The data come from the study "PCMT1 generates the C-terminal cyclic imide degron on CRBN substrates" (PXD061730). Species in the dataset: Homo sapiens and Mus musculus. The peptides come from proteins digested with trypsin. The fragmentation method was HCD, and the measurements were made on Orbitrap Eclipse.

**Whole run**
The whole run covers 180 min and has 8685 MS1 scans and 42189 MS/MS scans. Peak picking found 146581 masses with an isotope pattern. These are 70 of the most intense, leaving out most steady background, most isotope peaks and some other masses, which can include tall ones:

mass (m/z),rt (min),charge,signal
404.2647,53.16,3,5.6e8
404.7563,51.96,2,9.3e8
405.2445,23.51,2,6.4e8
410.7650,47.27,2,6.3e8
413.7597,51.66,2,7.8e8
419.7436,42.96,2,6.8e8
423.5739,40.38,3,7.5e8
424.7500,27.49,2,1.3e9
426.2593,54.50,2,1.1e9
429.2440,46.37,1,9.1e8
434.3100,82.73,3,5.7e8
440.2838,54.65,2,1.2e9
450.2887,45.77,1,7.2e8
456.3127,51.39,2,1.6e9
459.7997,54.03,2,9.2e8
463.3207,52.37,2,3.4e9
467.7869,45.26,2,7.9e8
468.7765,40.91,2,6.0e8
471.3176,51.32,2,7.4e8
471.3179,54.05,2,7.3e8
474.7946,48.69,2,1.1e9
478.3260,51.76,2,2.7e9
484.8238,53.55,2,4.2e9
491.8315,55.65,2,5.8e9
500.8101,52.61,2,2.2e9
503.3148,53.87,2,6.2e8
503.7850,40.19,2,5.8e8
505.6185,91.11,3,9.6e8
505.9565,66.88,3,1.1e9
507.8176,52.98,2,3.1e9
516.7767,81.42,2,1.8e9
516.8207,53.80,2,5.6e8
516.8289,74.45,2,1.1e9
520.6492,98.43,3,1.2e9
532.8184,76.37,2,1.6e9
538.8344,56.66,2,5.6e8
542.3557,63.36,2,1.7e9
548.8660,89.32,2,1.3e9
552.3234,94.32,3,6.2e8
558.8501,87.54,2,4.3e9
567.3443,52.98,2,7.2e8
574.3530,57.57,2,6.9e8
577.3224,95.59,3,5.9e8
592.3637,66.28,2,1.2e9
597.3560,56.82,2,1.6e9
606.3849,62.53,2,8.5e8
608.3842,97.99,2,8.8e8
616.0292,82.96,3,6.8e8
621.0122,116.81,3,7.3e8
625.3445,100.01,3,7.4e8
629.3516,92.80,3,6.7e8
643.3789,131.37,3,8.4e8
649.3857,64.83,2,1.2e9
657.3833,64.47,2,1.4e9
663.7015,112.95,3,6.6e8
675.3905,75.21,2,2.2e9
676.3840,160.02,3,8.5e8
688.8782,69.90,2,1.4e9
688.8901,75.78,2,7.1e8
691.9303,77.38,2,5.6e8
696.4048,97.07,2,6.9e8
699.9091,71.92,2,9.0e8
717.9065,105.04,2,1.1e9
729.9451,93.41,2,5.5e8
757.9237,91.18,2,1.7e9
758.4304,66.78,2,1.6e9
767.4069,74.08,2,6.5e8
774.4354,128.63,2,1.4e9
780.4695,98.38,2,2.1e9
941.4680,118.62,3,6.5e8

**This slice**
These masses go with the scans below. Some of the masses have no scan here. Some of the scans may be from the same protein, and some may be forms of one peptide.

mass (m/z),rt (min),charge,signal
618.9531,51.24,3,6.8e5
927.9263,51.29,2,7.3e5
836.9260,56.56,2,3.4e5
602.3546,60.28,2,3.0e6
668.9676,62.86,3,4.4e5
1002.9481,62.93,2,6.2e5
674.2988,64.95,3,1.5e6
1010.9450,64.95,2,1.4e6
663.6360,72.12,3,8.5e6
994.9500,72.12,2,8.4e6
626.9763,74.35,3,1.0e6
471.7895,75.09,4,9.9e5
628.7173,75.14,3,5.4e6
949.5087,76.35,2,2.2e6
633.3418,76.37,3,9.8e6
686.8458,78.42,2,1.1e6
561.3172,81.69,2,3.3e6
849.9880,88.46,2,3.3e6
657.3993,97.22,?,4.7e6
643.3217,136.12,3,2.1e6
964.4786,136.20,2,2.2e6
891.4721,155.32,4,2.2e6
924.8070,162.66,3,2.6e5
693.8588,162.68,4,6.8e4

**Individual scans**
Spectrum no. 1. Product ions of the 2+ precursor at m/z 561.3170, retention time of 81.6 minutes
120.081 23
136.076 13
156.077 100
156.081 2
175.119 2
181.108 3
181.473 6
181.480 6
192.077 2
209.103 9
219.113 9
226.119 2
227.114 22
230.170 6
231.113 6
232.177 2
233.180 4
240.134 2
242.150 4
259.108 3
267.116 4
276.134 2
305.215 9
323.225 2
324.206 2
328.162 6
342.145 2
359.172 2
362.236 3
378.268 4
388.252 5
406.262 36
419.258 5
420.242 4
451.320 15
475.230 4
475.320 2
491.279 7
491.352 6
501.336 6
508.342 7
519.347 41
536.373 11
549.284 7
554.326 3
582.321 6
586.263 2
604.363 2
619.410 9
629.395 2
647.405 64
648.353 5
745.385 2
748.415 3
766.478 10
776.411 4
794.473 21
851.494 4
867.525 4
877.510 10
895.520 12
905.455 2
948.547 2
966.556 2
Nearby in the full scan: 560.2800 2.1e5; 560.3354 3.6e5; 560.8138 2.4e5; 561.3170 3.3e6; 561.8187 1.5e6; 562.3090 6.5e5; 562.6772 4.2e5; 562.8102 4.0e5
ID: [+304.2071]-TLQFTAH, probability 0.99
Source protein: ADP-ribosylation factor GTPase-activating protein 1 (Arfgap1, Q9EPJ9)
Matched peaks: immonium F at 120.081; y1 at 156.077; y2-H2O at 209.103; y2 at 227.114; int LQ at 242.150; int QF at 276.134; cleaved tag at 305.215; y3 at 328.162; a1 at 378.268; b1 at 406.262; y4 at 475.230; a2 at 491.352; b2-H2O at 501.336; b2 at 519.347; y5-NH3 at 586.263; a3 at 619.410; b3-H2O at 629.395; b3 at 647.405; a4 at 766.478; b4 at 794.473; a5 at 867.525; b5-H2O at 877.510; b5 at 895.520; b6-H2O at 948.547; b6 at 966.556

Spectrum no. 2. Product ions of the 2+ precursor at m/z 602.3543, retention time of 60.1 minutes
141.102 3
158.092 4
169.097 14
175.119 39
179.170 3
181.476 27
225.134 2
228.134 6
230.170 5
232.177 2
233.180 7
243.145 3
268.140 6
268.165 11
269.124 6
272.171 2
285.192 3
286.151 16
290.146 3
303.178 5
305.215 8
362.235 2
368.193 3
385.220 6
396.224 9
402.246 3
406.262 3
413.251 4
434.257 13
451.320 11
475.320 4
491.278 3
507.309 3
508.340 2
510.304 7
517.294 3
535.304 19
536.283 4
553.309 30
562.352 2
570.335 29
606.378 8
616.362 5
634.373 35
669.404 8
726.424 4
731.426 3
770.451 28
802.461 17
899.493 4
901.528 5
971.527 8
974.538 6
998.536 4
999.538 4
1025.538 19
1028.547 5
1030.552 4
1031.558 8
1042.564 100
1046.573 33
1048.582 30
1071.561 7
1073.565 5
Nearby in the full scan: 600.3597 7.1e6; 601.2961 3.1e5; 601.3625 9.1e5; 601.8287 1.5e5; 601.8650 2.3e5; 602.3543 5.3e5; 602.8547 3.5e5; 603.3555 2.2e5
ID: [+304.2071]-ETVPAVQR, probability 0.99
Source protein: Protein kinase C binding protein 1 (Zmynd8, Q80Y82)
Matched peaks: int PA-CO at 141.102; y1-NH3 at 158.092; int PA at 169.097; y1 at 175.119; int VQ at 228.134; int VPA at 268.165; y2-NH3 at 286.151; y2 at 303.178; cleaved tag at 305.215; y3-NH3 at 385.220; int PAVQ at 396.224; y3 at 402.246; a1 at 406.262; b1 at 434.257; a2 at 507.309; b2-H2O at 517.294; b2 at 535.304; y5-NH3 at 553.309; y5 at 570.335; a3 at 606.378; b3-H2O at 616.362; b3 at 634.373; y6 at 669.404; b4 at 731.426; y7 at 770.451; b5 at 802.461; b6 at 901.528

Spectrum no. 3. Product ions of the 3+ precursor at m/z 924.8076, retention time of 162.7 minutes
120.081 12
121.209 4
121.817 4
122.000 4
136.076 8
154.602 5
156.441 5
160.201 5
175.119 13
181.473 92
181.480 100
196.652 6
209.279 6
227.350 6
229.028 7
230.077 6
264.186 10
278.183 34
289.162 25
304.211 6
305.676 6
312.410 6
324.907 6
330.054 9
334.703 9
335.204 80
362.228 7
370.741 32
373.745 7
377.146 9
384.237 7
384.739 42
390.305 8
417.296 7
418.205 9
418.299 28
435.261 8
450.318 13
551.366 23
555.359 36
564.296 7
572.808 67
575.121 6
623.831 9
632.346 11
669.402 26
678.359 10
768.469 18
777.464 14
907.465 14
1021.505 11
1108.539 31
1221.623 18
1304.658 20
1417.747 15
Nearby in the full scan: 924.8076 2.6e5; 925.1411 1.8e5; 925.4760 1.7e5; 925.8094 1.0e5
ID: [+304.2071]-LHNVFNDFLM[+15.9949]LSNTQFIENR, probability 0.99
Source protein: WASH complex subunit 2 (Washc2, Q6PGL7) (or a close relative)
Matched peaks: immonium F at 120.081; y1 at 175.119; int ND at 230.077; b2^2+ at 278.183; y2 at 289.162; b3^2+ at 335.204; int FND at 377.146; b4^2+ at 384.739; a1 at 390.305; y3 at 418.205; b1 at 418.299; b2 at 555.359; b7-NH3^2+ at 564.296; b7^2+ at 572.808; b3 at 669.402; y5 at 678.359; b4 at 768.469; y7 at 907.465; y8 at 1021.505; y9 at 1108.539; y10 at 1221.623; y11-CH4SO at 1304.658; y12-CH4SO at 1417.747

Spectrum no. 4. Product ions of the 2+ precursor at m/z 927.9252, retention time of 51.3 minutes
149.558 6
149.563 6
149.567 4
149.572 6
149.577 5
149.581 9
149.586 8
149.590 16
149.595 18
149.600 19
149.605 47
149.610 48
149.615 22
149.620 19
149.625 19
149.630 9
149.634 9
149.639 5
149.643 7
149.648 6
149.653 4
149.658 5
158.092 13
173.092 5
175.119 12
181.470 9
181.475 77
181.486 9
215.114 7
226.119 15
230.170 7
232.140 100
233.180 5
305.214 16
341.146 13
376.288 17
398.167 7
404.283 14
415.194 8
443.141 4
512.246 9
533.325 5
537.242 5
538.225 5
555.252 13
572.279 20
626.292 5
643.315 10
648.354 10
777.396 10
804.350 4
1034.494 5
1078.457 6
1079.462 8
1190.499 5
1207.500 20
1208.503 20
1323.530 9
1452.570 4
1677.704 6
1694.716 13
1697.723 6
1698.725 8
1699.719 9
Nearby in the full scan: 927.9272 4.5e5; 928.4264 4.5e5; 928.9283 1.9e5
ID: [+304.2071]-VEDESSTC[+57.0215]APQDGR, probability 0.99
Source protein: WASH complex subunit 2 (Washc2, Q6PGL7)
Matched peaks: y1-NH3 at 158.092; y1 at 175.119; y2-NH3 at 215.114; y2 at 232.140; cleaved tag at 305.214; int PQD at 341.146; a1 at 376.288; int PQDG at 398.167; b1 at 404.283; b2 at 533.325; y5-NH3 at 555.252; y5 at 572.279; y6-NH3 at 626.292; y6 at 643.315; b3 at 648.354; b4 at 777.396; b7-H2O at 1034.494; y10 at 1078.457; y10 M+1 at 1079.462; y11 at 1207.500; y11 M+1 at 1208.503

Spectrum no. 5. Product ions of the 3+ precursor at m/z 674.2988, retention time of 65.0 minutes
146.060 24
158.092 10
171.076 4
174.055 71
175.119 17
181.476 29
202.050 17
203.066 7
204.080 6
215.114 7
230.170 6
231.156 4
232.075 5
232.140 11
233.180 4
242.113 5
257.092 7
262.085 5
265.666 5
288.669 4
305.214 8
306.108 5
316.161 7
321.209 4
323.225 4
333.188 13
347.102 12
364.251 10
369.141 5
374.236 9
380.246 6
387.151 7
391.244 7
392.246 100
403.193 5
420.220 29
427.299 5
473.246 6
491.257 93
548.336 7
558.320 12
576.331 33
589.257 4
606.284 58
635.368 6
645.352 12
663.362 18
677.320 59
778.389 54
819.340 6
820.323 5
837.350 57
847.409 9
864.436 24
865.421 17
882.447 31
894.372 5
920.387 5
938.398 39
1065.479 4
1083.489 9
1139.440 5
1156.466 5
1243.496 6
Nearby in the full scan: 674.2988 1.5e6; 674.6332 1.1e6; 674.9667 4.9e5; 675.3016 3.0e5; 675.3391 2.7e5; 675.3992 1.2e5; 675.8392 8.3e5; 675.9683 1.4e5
ID: [+304.2071]-SPSSDSW[+31.9898]TC[+57.0215]ADASTGR, probability 0.90
Source protein: ADP-ribosylation factor GTPase-activating protein 1 (Arfgap1, Q9EPJ9)
Matched peaks: y1-NH3 at 158.092; y1 at 175.119; int SD at 203.066; int C[+57.0215]A-CO at 204.080; y2-NH3 at 215.114; int C[+57.0215]A at 232.075; y2 at 232.140; int TC[+57.0215] at 262.085; cleaved tag at 305.214; int SW[+31.9898] at 306.108; y3-NH3 at 316.161; y3 at 333.188; int C[+57.0215]AD at 347.102; a1 at 364.251; int PSSD at 387.151; b1 at 392.246; y4-NH3 at 403.193; y4 at 420.220; y5-H2O at 473.246; y5 at 491.257; a3 at 548.336; b3-H2O at 558.320; b3 at 576.331; y6-NH3 at 589.257; y6 at 606.284; a4 at 635.368; b4-H2O at 645.352; b4 at 663.362; y7 at 677.320; b5 at 778.389; y8-H2O at 819.340; y8-NH3 at 820.323; y8 at 837.350; b6-H2O at 847.409; b6 at 865.421; y9-H2O at 920.387; y9 at 938.398; b7-H2O at 1065.479; b7 at 1083.489; y10-NH3 at 1139.440; y10 at 1156.466; y11 at 1243.496

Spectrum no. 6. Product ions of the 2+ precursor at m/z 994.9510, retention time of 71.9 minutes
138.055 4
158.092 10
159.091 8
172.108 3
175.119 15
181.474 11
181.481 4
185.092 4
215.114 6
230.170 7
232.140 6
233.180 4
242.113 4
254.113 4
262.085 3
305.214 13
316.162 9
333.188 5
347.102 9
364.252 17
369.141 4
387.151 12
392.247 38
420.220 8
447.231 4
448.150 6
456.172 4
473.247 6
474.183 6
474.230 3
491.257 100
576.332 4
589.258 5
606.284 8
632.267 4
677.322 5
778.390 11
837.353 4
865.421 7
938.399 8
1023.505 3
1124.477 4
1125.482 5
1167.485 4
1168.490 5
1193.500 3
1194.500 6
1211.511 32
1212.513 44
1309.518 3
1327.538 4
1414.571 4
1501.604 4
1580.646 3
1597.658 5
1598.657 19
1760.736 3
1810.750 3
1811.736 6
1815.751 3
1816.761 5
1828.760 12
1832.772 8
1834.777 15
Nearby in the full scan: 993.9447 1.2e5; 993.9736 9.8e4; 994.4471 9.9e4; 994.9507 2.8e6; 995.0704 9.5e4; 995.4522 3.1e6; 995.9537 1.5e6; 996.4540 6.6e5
Against scan 5, this peptide measures about 31.99 Da lighter. Recurring here: that scan's y2, y3, y4, y5, y6, y7, y8 and y9. Shifted by that mass: that scan's y10 to 1124.477, y11 to 1211.511.
ID: [+304.2071]-SPSSDSWTC[+57.0215]ADASTGR, probability 0.99
Source protein: ADP-ribosylation factor GTPase-activating protein 1 (Arfgap1, Q9EPJ9)
Matched peaks: y1-NH3 at 158.092; immonium W at 159.091; y1 at 175.119; int PS at 185.092; y2-NH3 at 215.114; y2 at 232.140; int TC[+57.0215] at 262.085; cleaved tag at 305.214; y3-NH3 at 316.162; y3 at 333.188; int C[+57.0215]AD at 347.102; a1 at 364.252; int PSSD at 387.151; b1 at 392.247; y4 at 420.220; int TC[+57.0215]AD at 448.150; y5-H2O at 473.247; int PSSDS at 474.183; y5-NH3 at 474.230; y5 at 491.257; b3 at 576.332; y6-NH3 at 589.258; y6 at 606.284; y7 at 677.322; b5 at 778.390; y8 at 837.353; b6 at 865.421; y9 at 938.399; y10 at 1124.477; y10 M+1 at 1125.482; y11-H2O at 1193.500; y11 at 1211.511; y11 M+1 at 1212.513; y12-NH3 at 1309.518; y15 at 1597.658

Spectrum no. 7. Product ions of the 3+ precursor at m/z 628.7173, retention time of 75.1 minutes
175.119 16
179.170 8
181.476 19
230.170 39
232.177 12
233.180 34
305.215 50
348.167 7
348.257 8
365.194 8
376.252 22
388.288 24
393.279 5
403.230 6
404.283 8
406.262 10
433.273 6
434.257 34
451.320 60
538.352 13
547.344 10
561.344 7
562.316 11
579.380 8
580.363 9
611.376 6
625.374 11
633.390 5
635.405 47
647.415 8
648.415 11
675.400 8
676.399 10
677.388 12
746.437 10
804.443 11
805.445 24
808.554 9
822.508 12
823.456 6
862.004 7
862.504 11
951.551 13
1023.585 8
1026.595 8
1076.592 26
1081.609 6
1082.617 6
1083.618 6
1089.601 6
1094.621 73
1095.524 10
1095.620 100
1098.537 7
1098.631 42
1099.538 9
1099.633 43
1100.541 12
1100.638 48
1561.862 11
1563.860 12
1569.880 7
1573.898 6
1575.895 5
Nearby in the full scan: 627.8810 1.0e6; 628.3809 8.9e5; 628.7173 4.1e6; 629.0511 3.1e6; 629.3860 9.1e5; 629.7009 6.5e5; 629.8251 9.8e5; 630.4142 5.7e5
ID: [+304.2071]-AK[+304.2071]PSEQPSK[+304.2071], probability 0.99
Source protein: WASH complex subunit 2 (Washc2, Q6PGL7)
Matched peaks: cleaved tag at 305.215; a1 at 348.257; b1 at 376.252; y1 at 451.320; y2 at 538.352; b5^2+ at 561.344; b6^2+ at 625.374; y3 at 635.405; y4-NH3 at 746.437; b2 at 808.554; y7 at 1076.592

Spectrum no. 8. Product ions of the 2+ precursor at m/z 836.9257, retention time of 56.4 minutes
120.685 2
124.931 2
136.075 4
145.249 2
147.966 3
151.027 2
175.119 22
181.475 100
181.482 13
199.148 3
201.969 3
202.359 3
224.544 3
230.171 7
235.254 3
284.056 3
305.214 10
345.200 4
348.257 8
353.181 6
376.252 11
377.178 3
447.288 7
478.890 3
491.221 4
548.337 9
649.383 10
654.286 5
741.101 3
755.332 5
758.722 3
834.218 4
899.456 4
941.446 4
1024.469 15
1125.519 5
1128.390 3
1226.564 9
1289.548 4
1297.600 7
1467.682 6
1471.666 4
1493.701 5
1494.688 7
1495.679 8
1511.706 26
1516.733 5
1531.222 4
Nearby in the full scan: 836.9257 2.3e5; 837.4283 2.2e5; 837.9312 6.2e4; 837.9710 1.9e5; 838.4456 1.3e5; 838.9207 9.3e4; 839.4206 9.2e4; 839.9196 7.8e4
ID: [+304.2071]-AATTPTATYNSDR, probability 0.99
Source protein: Voltage-dependent calcium channel gamma-2 subunit (Cacng2, O88602)
Matched peaks: immonium Y at 136.075; y1 at 175.119; cleaved tag at 305.214; a1 at 348.257; b1 at 376.252; y3 at 377.178; b2 at 447.288; y4 at 491.221; b3 at 548.337; b4 at 649.383; y5 at 654.286; y6 at 755.332; y9 at 1024.469; y10 at 1125.519; y11 at 1226.564; y12 at 1297.600

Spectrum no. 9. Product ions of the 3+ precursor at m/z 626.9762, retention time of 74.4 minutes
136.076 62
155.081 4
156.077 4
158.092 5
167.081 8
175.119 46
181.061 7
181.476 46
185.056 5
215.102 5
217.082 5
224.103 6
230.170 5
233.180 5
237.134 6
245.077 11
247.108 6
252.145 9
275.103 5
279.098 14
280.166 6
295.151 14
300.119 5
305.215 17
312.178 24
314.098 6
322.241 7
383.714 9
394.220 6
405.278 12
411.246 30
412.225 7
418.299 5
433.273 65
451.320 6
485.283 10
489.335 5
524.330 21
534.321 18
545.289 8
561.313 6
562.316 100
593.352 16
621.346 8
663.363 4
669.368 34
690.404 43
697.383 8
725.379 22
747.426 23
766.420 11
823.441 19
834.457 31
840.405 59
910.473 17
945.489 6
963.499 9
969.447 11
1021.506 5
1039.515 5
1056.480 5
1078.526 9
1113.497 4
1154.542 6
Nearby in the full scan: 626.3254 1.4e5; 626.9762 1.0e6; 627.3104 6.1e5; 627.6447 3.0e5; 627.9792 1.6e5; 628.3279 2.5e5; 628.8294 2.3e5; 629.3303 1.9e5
ID: no confident match

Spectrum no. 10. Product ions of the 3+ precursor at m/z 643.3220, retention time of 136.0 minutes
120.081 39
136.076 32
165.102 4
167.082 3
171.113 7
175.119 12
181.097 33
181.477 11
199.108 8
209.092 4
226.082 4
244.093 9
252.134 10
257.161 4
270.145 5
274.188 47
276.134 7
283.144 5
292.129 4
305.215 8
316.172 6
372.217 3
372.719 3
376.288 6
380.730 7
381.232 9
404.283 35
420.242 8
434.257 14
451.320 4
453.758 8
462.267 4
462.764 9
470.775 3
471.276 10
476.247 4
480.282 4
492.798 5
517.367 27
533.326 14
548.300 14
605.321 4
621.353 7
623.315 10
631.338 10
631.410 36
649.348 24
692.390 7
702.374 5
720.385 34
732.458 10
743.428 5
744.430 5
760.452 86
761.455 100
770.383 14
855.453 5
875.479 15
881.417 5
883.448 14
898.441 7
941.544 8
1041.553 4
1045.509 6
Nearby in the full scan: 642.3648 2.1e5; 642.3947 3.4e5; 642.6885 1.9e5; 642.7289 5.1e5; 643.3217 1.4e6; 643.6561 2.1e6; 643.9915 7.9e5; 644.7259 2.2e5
ID: [+304.2071]-ENTAYFQFFSDVR, probability 0.99
Source protein: Plectin (Plec, Q9QXS1)
Matched peaks: immonium F at 120.081; immonium Y at 136.076; y1 at 175.119; y2-NH3 at 257.161; y2 at 274.188; cleaved tag at 305.215; b1 at 434.257; y4 at 476.247; b2 at 548.300; a3 at 621.353; y5 at 623.315; b3-H2O at 631.338; b3 at 649.348; a4 at 692.390; b4-H2O at 702.374; b4 at 720.385; y6 at 770.383; a5 at 855.453; y7-NH3 at 881.417; b5 at 883.448; y7 at 898.441; y8 at 1045.509

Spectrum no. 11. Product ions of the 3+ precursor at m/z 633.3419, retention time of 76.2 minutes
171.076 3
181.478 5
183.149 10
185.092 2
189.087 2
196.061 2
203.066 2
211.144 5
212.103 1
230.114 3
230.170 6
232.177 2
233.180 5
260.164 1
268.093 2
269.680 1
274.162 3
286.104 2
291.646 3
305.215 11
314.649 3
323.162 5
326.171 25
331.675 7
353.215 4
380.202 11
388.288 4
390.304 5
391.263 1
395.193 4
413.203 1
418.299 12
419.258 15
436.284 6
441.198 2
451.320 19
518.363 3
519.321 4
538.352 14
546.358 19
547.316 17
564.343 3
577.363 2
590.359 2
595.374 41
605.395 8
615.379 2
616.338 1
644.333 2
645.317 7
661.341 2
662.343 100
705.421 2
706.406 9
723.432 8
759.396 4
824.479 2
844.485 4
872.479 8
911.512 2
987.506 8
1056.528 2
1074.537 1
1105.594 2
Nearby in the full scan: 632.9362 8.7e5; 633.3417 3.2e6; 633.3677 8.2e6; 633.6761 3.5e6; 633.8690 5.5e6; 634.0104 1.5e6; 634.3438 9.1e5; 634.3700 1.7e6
ID: [+304.2071]-NQDPLDSTQGSK[+304.2071], probability 0.99
Source protein: WASH complex subunit 2 (Washc2, Q6PGL7)
Matched peaks: int ST-H2O at 171.076; int PL-CO at 183.149; int ST at 189.087; int DS at 203.066; int PL at 211.144; int TQ-H2O at 212.103; int TQ at 230.114; y2^2+ at 269.680; cleaved tag at 305.215; int DPL at 326.171; y4-H2O^2+ at 353.215; a1 at 391.263; int PLDS at 413.203; b1 at 419.258; int DPLD at 441.198; y1 at 451.320; a2 at 519.321; y2 at 538.352; b2 at 547.316; y3-H2O at 577.363; y3 at 595.374; b3-H2O at 644.333; b3-NH3 at 645.317; b3 at 662.343; y4-H2O at 705.421; y4-NH3 at 706.406; y4 at 723.432; b4 at 759.396; y5 at 824.479; a5 at 844.485; b5 at 872.479; y6 at 911.512; b6 at 987.506; b7-H2O at 1056.528; b7 at 1074.537

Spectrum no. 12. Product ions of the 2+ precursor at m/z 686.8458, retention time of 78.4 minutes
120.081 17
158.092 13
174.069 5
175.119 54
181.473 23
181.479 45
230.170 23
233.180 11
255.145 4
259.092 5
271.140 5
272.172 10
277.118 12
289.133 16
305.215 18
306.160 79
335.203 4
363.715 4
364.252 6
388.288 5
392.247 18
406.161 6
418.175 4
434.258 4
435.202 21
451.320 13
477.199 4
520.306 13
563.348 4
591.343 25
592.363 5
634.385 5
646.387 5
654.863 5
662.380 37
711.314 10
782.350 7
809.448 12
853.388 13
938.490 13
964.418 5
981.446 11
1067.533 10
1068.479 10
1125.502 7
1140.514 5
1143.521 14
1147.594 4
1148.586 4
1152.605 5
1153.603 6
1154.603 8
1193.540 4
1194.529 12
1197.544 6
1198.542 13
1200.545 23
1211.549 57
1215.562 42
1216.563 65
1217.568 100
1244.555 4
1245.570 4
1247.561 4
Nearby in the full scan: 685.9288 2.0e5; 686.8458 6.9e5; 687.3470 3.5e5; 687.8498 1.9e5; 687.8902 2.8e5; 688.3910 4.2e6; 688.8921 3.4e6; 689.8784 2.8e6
ID: [+304.2071]-SQAAFEEMR, probability 0.99
Source protein: Mineralocorticoid receptor (Nr3c2, Q8VII8)
Matched peaks: immonium F at 120.081; y1-NH3 at 158.092; y1 at 175.119; int QAA at 271.140; y2-NH3 at 289.133; cleaved tag at 305.215; y2 at 306.160; a1 at 364.252; b1 at 392.247; int FEE at 406.161; y3-NH3 at 418.175; y3 at 435.202; int AFEE at 477.199; b2 at 520.306; a3 at 563.348; b3 at 591.343; a4 at 634.385; b4 at 662.380; y5 at 711.314; y6 at 782.350; b5 at 809.448; y7 at 853.388; b6 at 938.490; y8-NH3 at 964.418; y8 at 981.446; b7 at 1067.533

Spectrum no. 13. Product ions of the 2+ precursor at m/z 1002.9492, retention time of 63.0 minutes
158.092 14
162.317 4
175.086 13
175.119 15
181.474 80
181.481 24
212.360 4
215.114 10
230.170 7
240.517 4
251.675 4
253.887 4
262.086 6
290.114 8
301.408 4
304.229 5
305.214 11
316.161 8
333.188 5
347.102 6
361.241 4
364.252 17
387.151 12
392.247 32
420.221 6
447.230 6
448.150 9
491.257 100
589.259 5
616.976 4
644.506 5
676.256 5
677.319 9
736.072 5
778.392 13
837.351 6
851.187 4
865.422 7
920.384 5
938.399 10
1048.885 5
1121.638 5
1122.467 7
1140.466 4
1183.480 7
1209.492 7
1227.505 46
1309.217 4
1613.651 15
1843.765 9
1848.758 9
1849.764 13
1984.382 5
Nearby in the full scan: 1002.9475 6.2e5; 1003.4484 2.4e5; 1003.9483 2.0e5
Against scan 6, this peptide measures about 16.00 Da heavier. Recurring here: scan 6's b6, y1, y3, y4, y5, y7, y8 and y9. Moved by the same mass: scan 6's y10 to 1140.466, y11 to 1227.505, y15 to 1613.651.
ID: [+304.2071]-SPSSDSW[+15.9949]TC[+57.0215]ADASTGR, probability 0.90
Source protein: ADP-ribosylation factor GTPase-activating protein 1 (Arfgap1, Q9EPJ9)
Matched peaks: y1-NH3 at 158.092; y1 at 175.119; y2-NH3 at 215.114; int TC[+57.0215] at 262.086; int SW[+15.9949] at 290.114; cleaved tag at 305.214; y3-NH3 at 316.161; y3 at 333.188; int C[+57.0215]AD at 347.102; a1 at 364.252; int PSSD at 387.151; b1 at 392.247; y4 at 420.221; int TC[+57.0215]AD at 448.150; y5 at 491.257; y6-NH3 at 589.259; int PSSDSW[+15.9949] at 676.256; y7 at 677.319; b5 at 778.392; y8 at 837.351; b6 at 865.422; y9-H2O at 920.384; y9 at 938.399; y10-H2O at 1122.467; y10 at 1140.466; y11-H2O at 1209.492; y11 at 1227.505; y15 at 1613.651

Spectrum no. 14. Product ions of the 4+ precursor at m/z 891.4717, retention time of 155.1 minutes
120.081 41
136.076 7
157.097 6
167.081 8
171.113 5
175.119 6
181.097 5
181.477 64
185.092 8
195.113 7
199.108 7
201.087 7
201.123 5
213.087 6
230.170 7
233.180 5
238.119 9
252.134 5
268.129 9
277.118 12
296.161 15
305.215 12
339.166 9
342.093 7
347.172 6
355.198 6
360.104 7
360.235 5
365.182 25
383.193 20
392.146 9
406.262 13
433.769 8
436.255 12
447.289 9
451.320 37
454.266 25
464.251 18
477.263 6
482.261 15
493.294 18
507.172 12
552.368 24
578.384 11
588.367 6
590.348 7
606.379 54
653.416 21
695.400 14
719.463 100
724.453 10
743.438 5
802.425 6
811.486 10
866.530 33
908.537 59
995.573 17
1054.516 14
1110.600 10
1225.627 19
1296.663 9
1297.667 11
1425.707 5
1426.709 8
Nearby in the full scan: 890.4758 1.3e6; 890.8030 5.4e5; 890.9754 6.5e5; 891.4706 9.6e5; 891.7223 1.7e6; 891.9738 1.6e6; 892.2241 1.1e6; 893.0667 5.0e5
ID: [+304.2071]-TSLLFEDDAESGSSLFGLPPTSVPSATTK[+304.2071], probability 0.99
Source protein: WASH complex subunit 2 (Washc2, Q6PGL7)
Matched peaks: immonium F at 120.081; int PS-CO at 157.097; int PS-H2O at 167.081; int GL at 171.113; int PT-H2O at 181.097; int PS at 185.092; int PP at 195.113; int PT at 199.108; int AE at 201.087; int SL at 201.123; int FE at 277.118; int PPT at 296.161; cleaved tag at 305.215; int EDD-H2O at 342.093; int VPSA at 355.198; int EDD at 360.104; int PPTS at 383.193; int FED at 392.146; b1 at 406.262; y1 at 451.320; int PPTSV at 482.261; b2 at 493.294; int FEDD at 507.172; y2 at 552.368; a3 at 578.384; b3-H2O at 588.367; b3 at 606.379; y3 at 653.416; y11^2+ at 695.400; b4 at 719.463; y4 at 724.453; y5 at 811.486; b5 at 866.530; y6 at 908.537; b6 at 995.573; b7 at 1110.600; b8 at 1225.627; b9 at 1296.663; b9 M+1 at 1297.667; b10 at 1425.707; b10 M+1 at 1426.709

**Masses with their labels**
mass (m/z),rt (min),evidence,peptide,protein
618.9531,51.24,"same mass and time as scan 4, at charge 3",[+304.2071]-VEDESSTC[+57.0215]APQDGR,Washc2
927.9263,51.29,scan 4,[+304.2071]-VEDESSTC[+57.0215]APQDGR,Washc2
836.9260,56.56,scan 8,[+304.2071]-AATTPTATYNSDR,Cacng2
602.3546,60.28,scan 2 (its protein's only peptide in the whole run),[+304.2071]-ETVPAVQR,Zmynd8 (rests on one peptide)
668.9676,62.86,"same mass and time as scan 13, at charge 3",[+304.2071]-SPSSDSW[+15.9949]TC[+57.0215]ADASTGR,Arfgap1
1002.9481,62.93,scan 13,[+304.2071]-SPSSDSW[+15.9949]TC[+57.0215]ADASTGR,Arfgap1
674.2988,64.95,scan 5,[+304.2071]-SPSSDSW[+31.9898]TC[+57.0215]ADASTGR,Arfgap1
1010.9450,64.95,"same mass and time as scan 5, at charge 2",[+304.2071]-SPSSDSW[+31.9898]TC[+57.0215]ADASTGR,Arfgap1
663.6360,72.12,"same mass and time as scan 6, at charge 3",[+304.2071]-SPSSDSWTC[+57.0215]ADASTGR,Arfgap1
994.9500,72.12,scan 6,[+304.2071]-SPSSDSWTC[+57.0215]ADASTGR,Arfgap1
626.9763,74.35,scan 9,unlabelled,-
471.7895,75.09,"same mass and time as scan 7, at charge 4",[+304.2071]-AK[+304.2071]PSEQPSK[+304.2071],Washc2
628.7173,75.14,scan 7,[+304.2071]-AK[+304.2071]PSEQPSK[+304.2071],Washc2
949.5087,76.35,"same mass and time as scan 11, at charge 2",[+304.2071]-NQDPLDSTQGSK[+304.2071],Washc2
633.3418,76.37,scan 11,[+304.2071]-NQDPLDSTQGSK[+304.2071],Washc2
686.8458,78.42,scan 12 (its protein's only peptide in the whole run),[+304.2071]-SQAAFEEMR,Nr3c2 (rests on one peptide)
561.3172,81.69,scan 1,[+304.2071]-TLQFTAH,Arfgap1
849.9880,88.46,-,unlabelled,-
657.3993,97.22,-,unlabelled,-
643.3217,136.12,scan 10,[+304.2071]-ENTAYFQFFSDVR,Plec
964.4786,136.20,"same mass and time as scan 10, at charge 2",[+304.2071]-ENTAYFQFFSDVR,Plec
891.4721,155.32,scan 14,[+304.2071]-TSLLFEDDAESGSSLFGLPPTSVPSATTK[+304.2071],Washc2
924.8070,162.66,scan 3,[+304.2071]-LHNVFNDFLM[+15.9949]LSNTQFIENR,Washc2 (or a close relative)
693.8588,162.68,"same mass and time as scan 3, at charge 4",[+304.2071]-LHNVFNDFLM[+15.9949]LSNTQFIENR,Washc2 (or a close relative)

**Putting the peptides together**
- Scans 1, 5, 6 and 13: 2 peptides of ADP-ribosylation factor GTPase-activating protein 1 (Arfgap1, Q9EPJ9). These scans cover residues 141-147 and 342-357 of its 414 residues.
- Scans 3, 4, 7, 11 and 14: 5 peptides of WASH complex subunit 2 (Washc2, Q6PGL7). These scans cover residues 78-97, 597-605, 683-711, 807-820 and 910-921 of its 1334 residues. 1 of the peptides could also come from a close relative.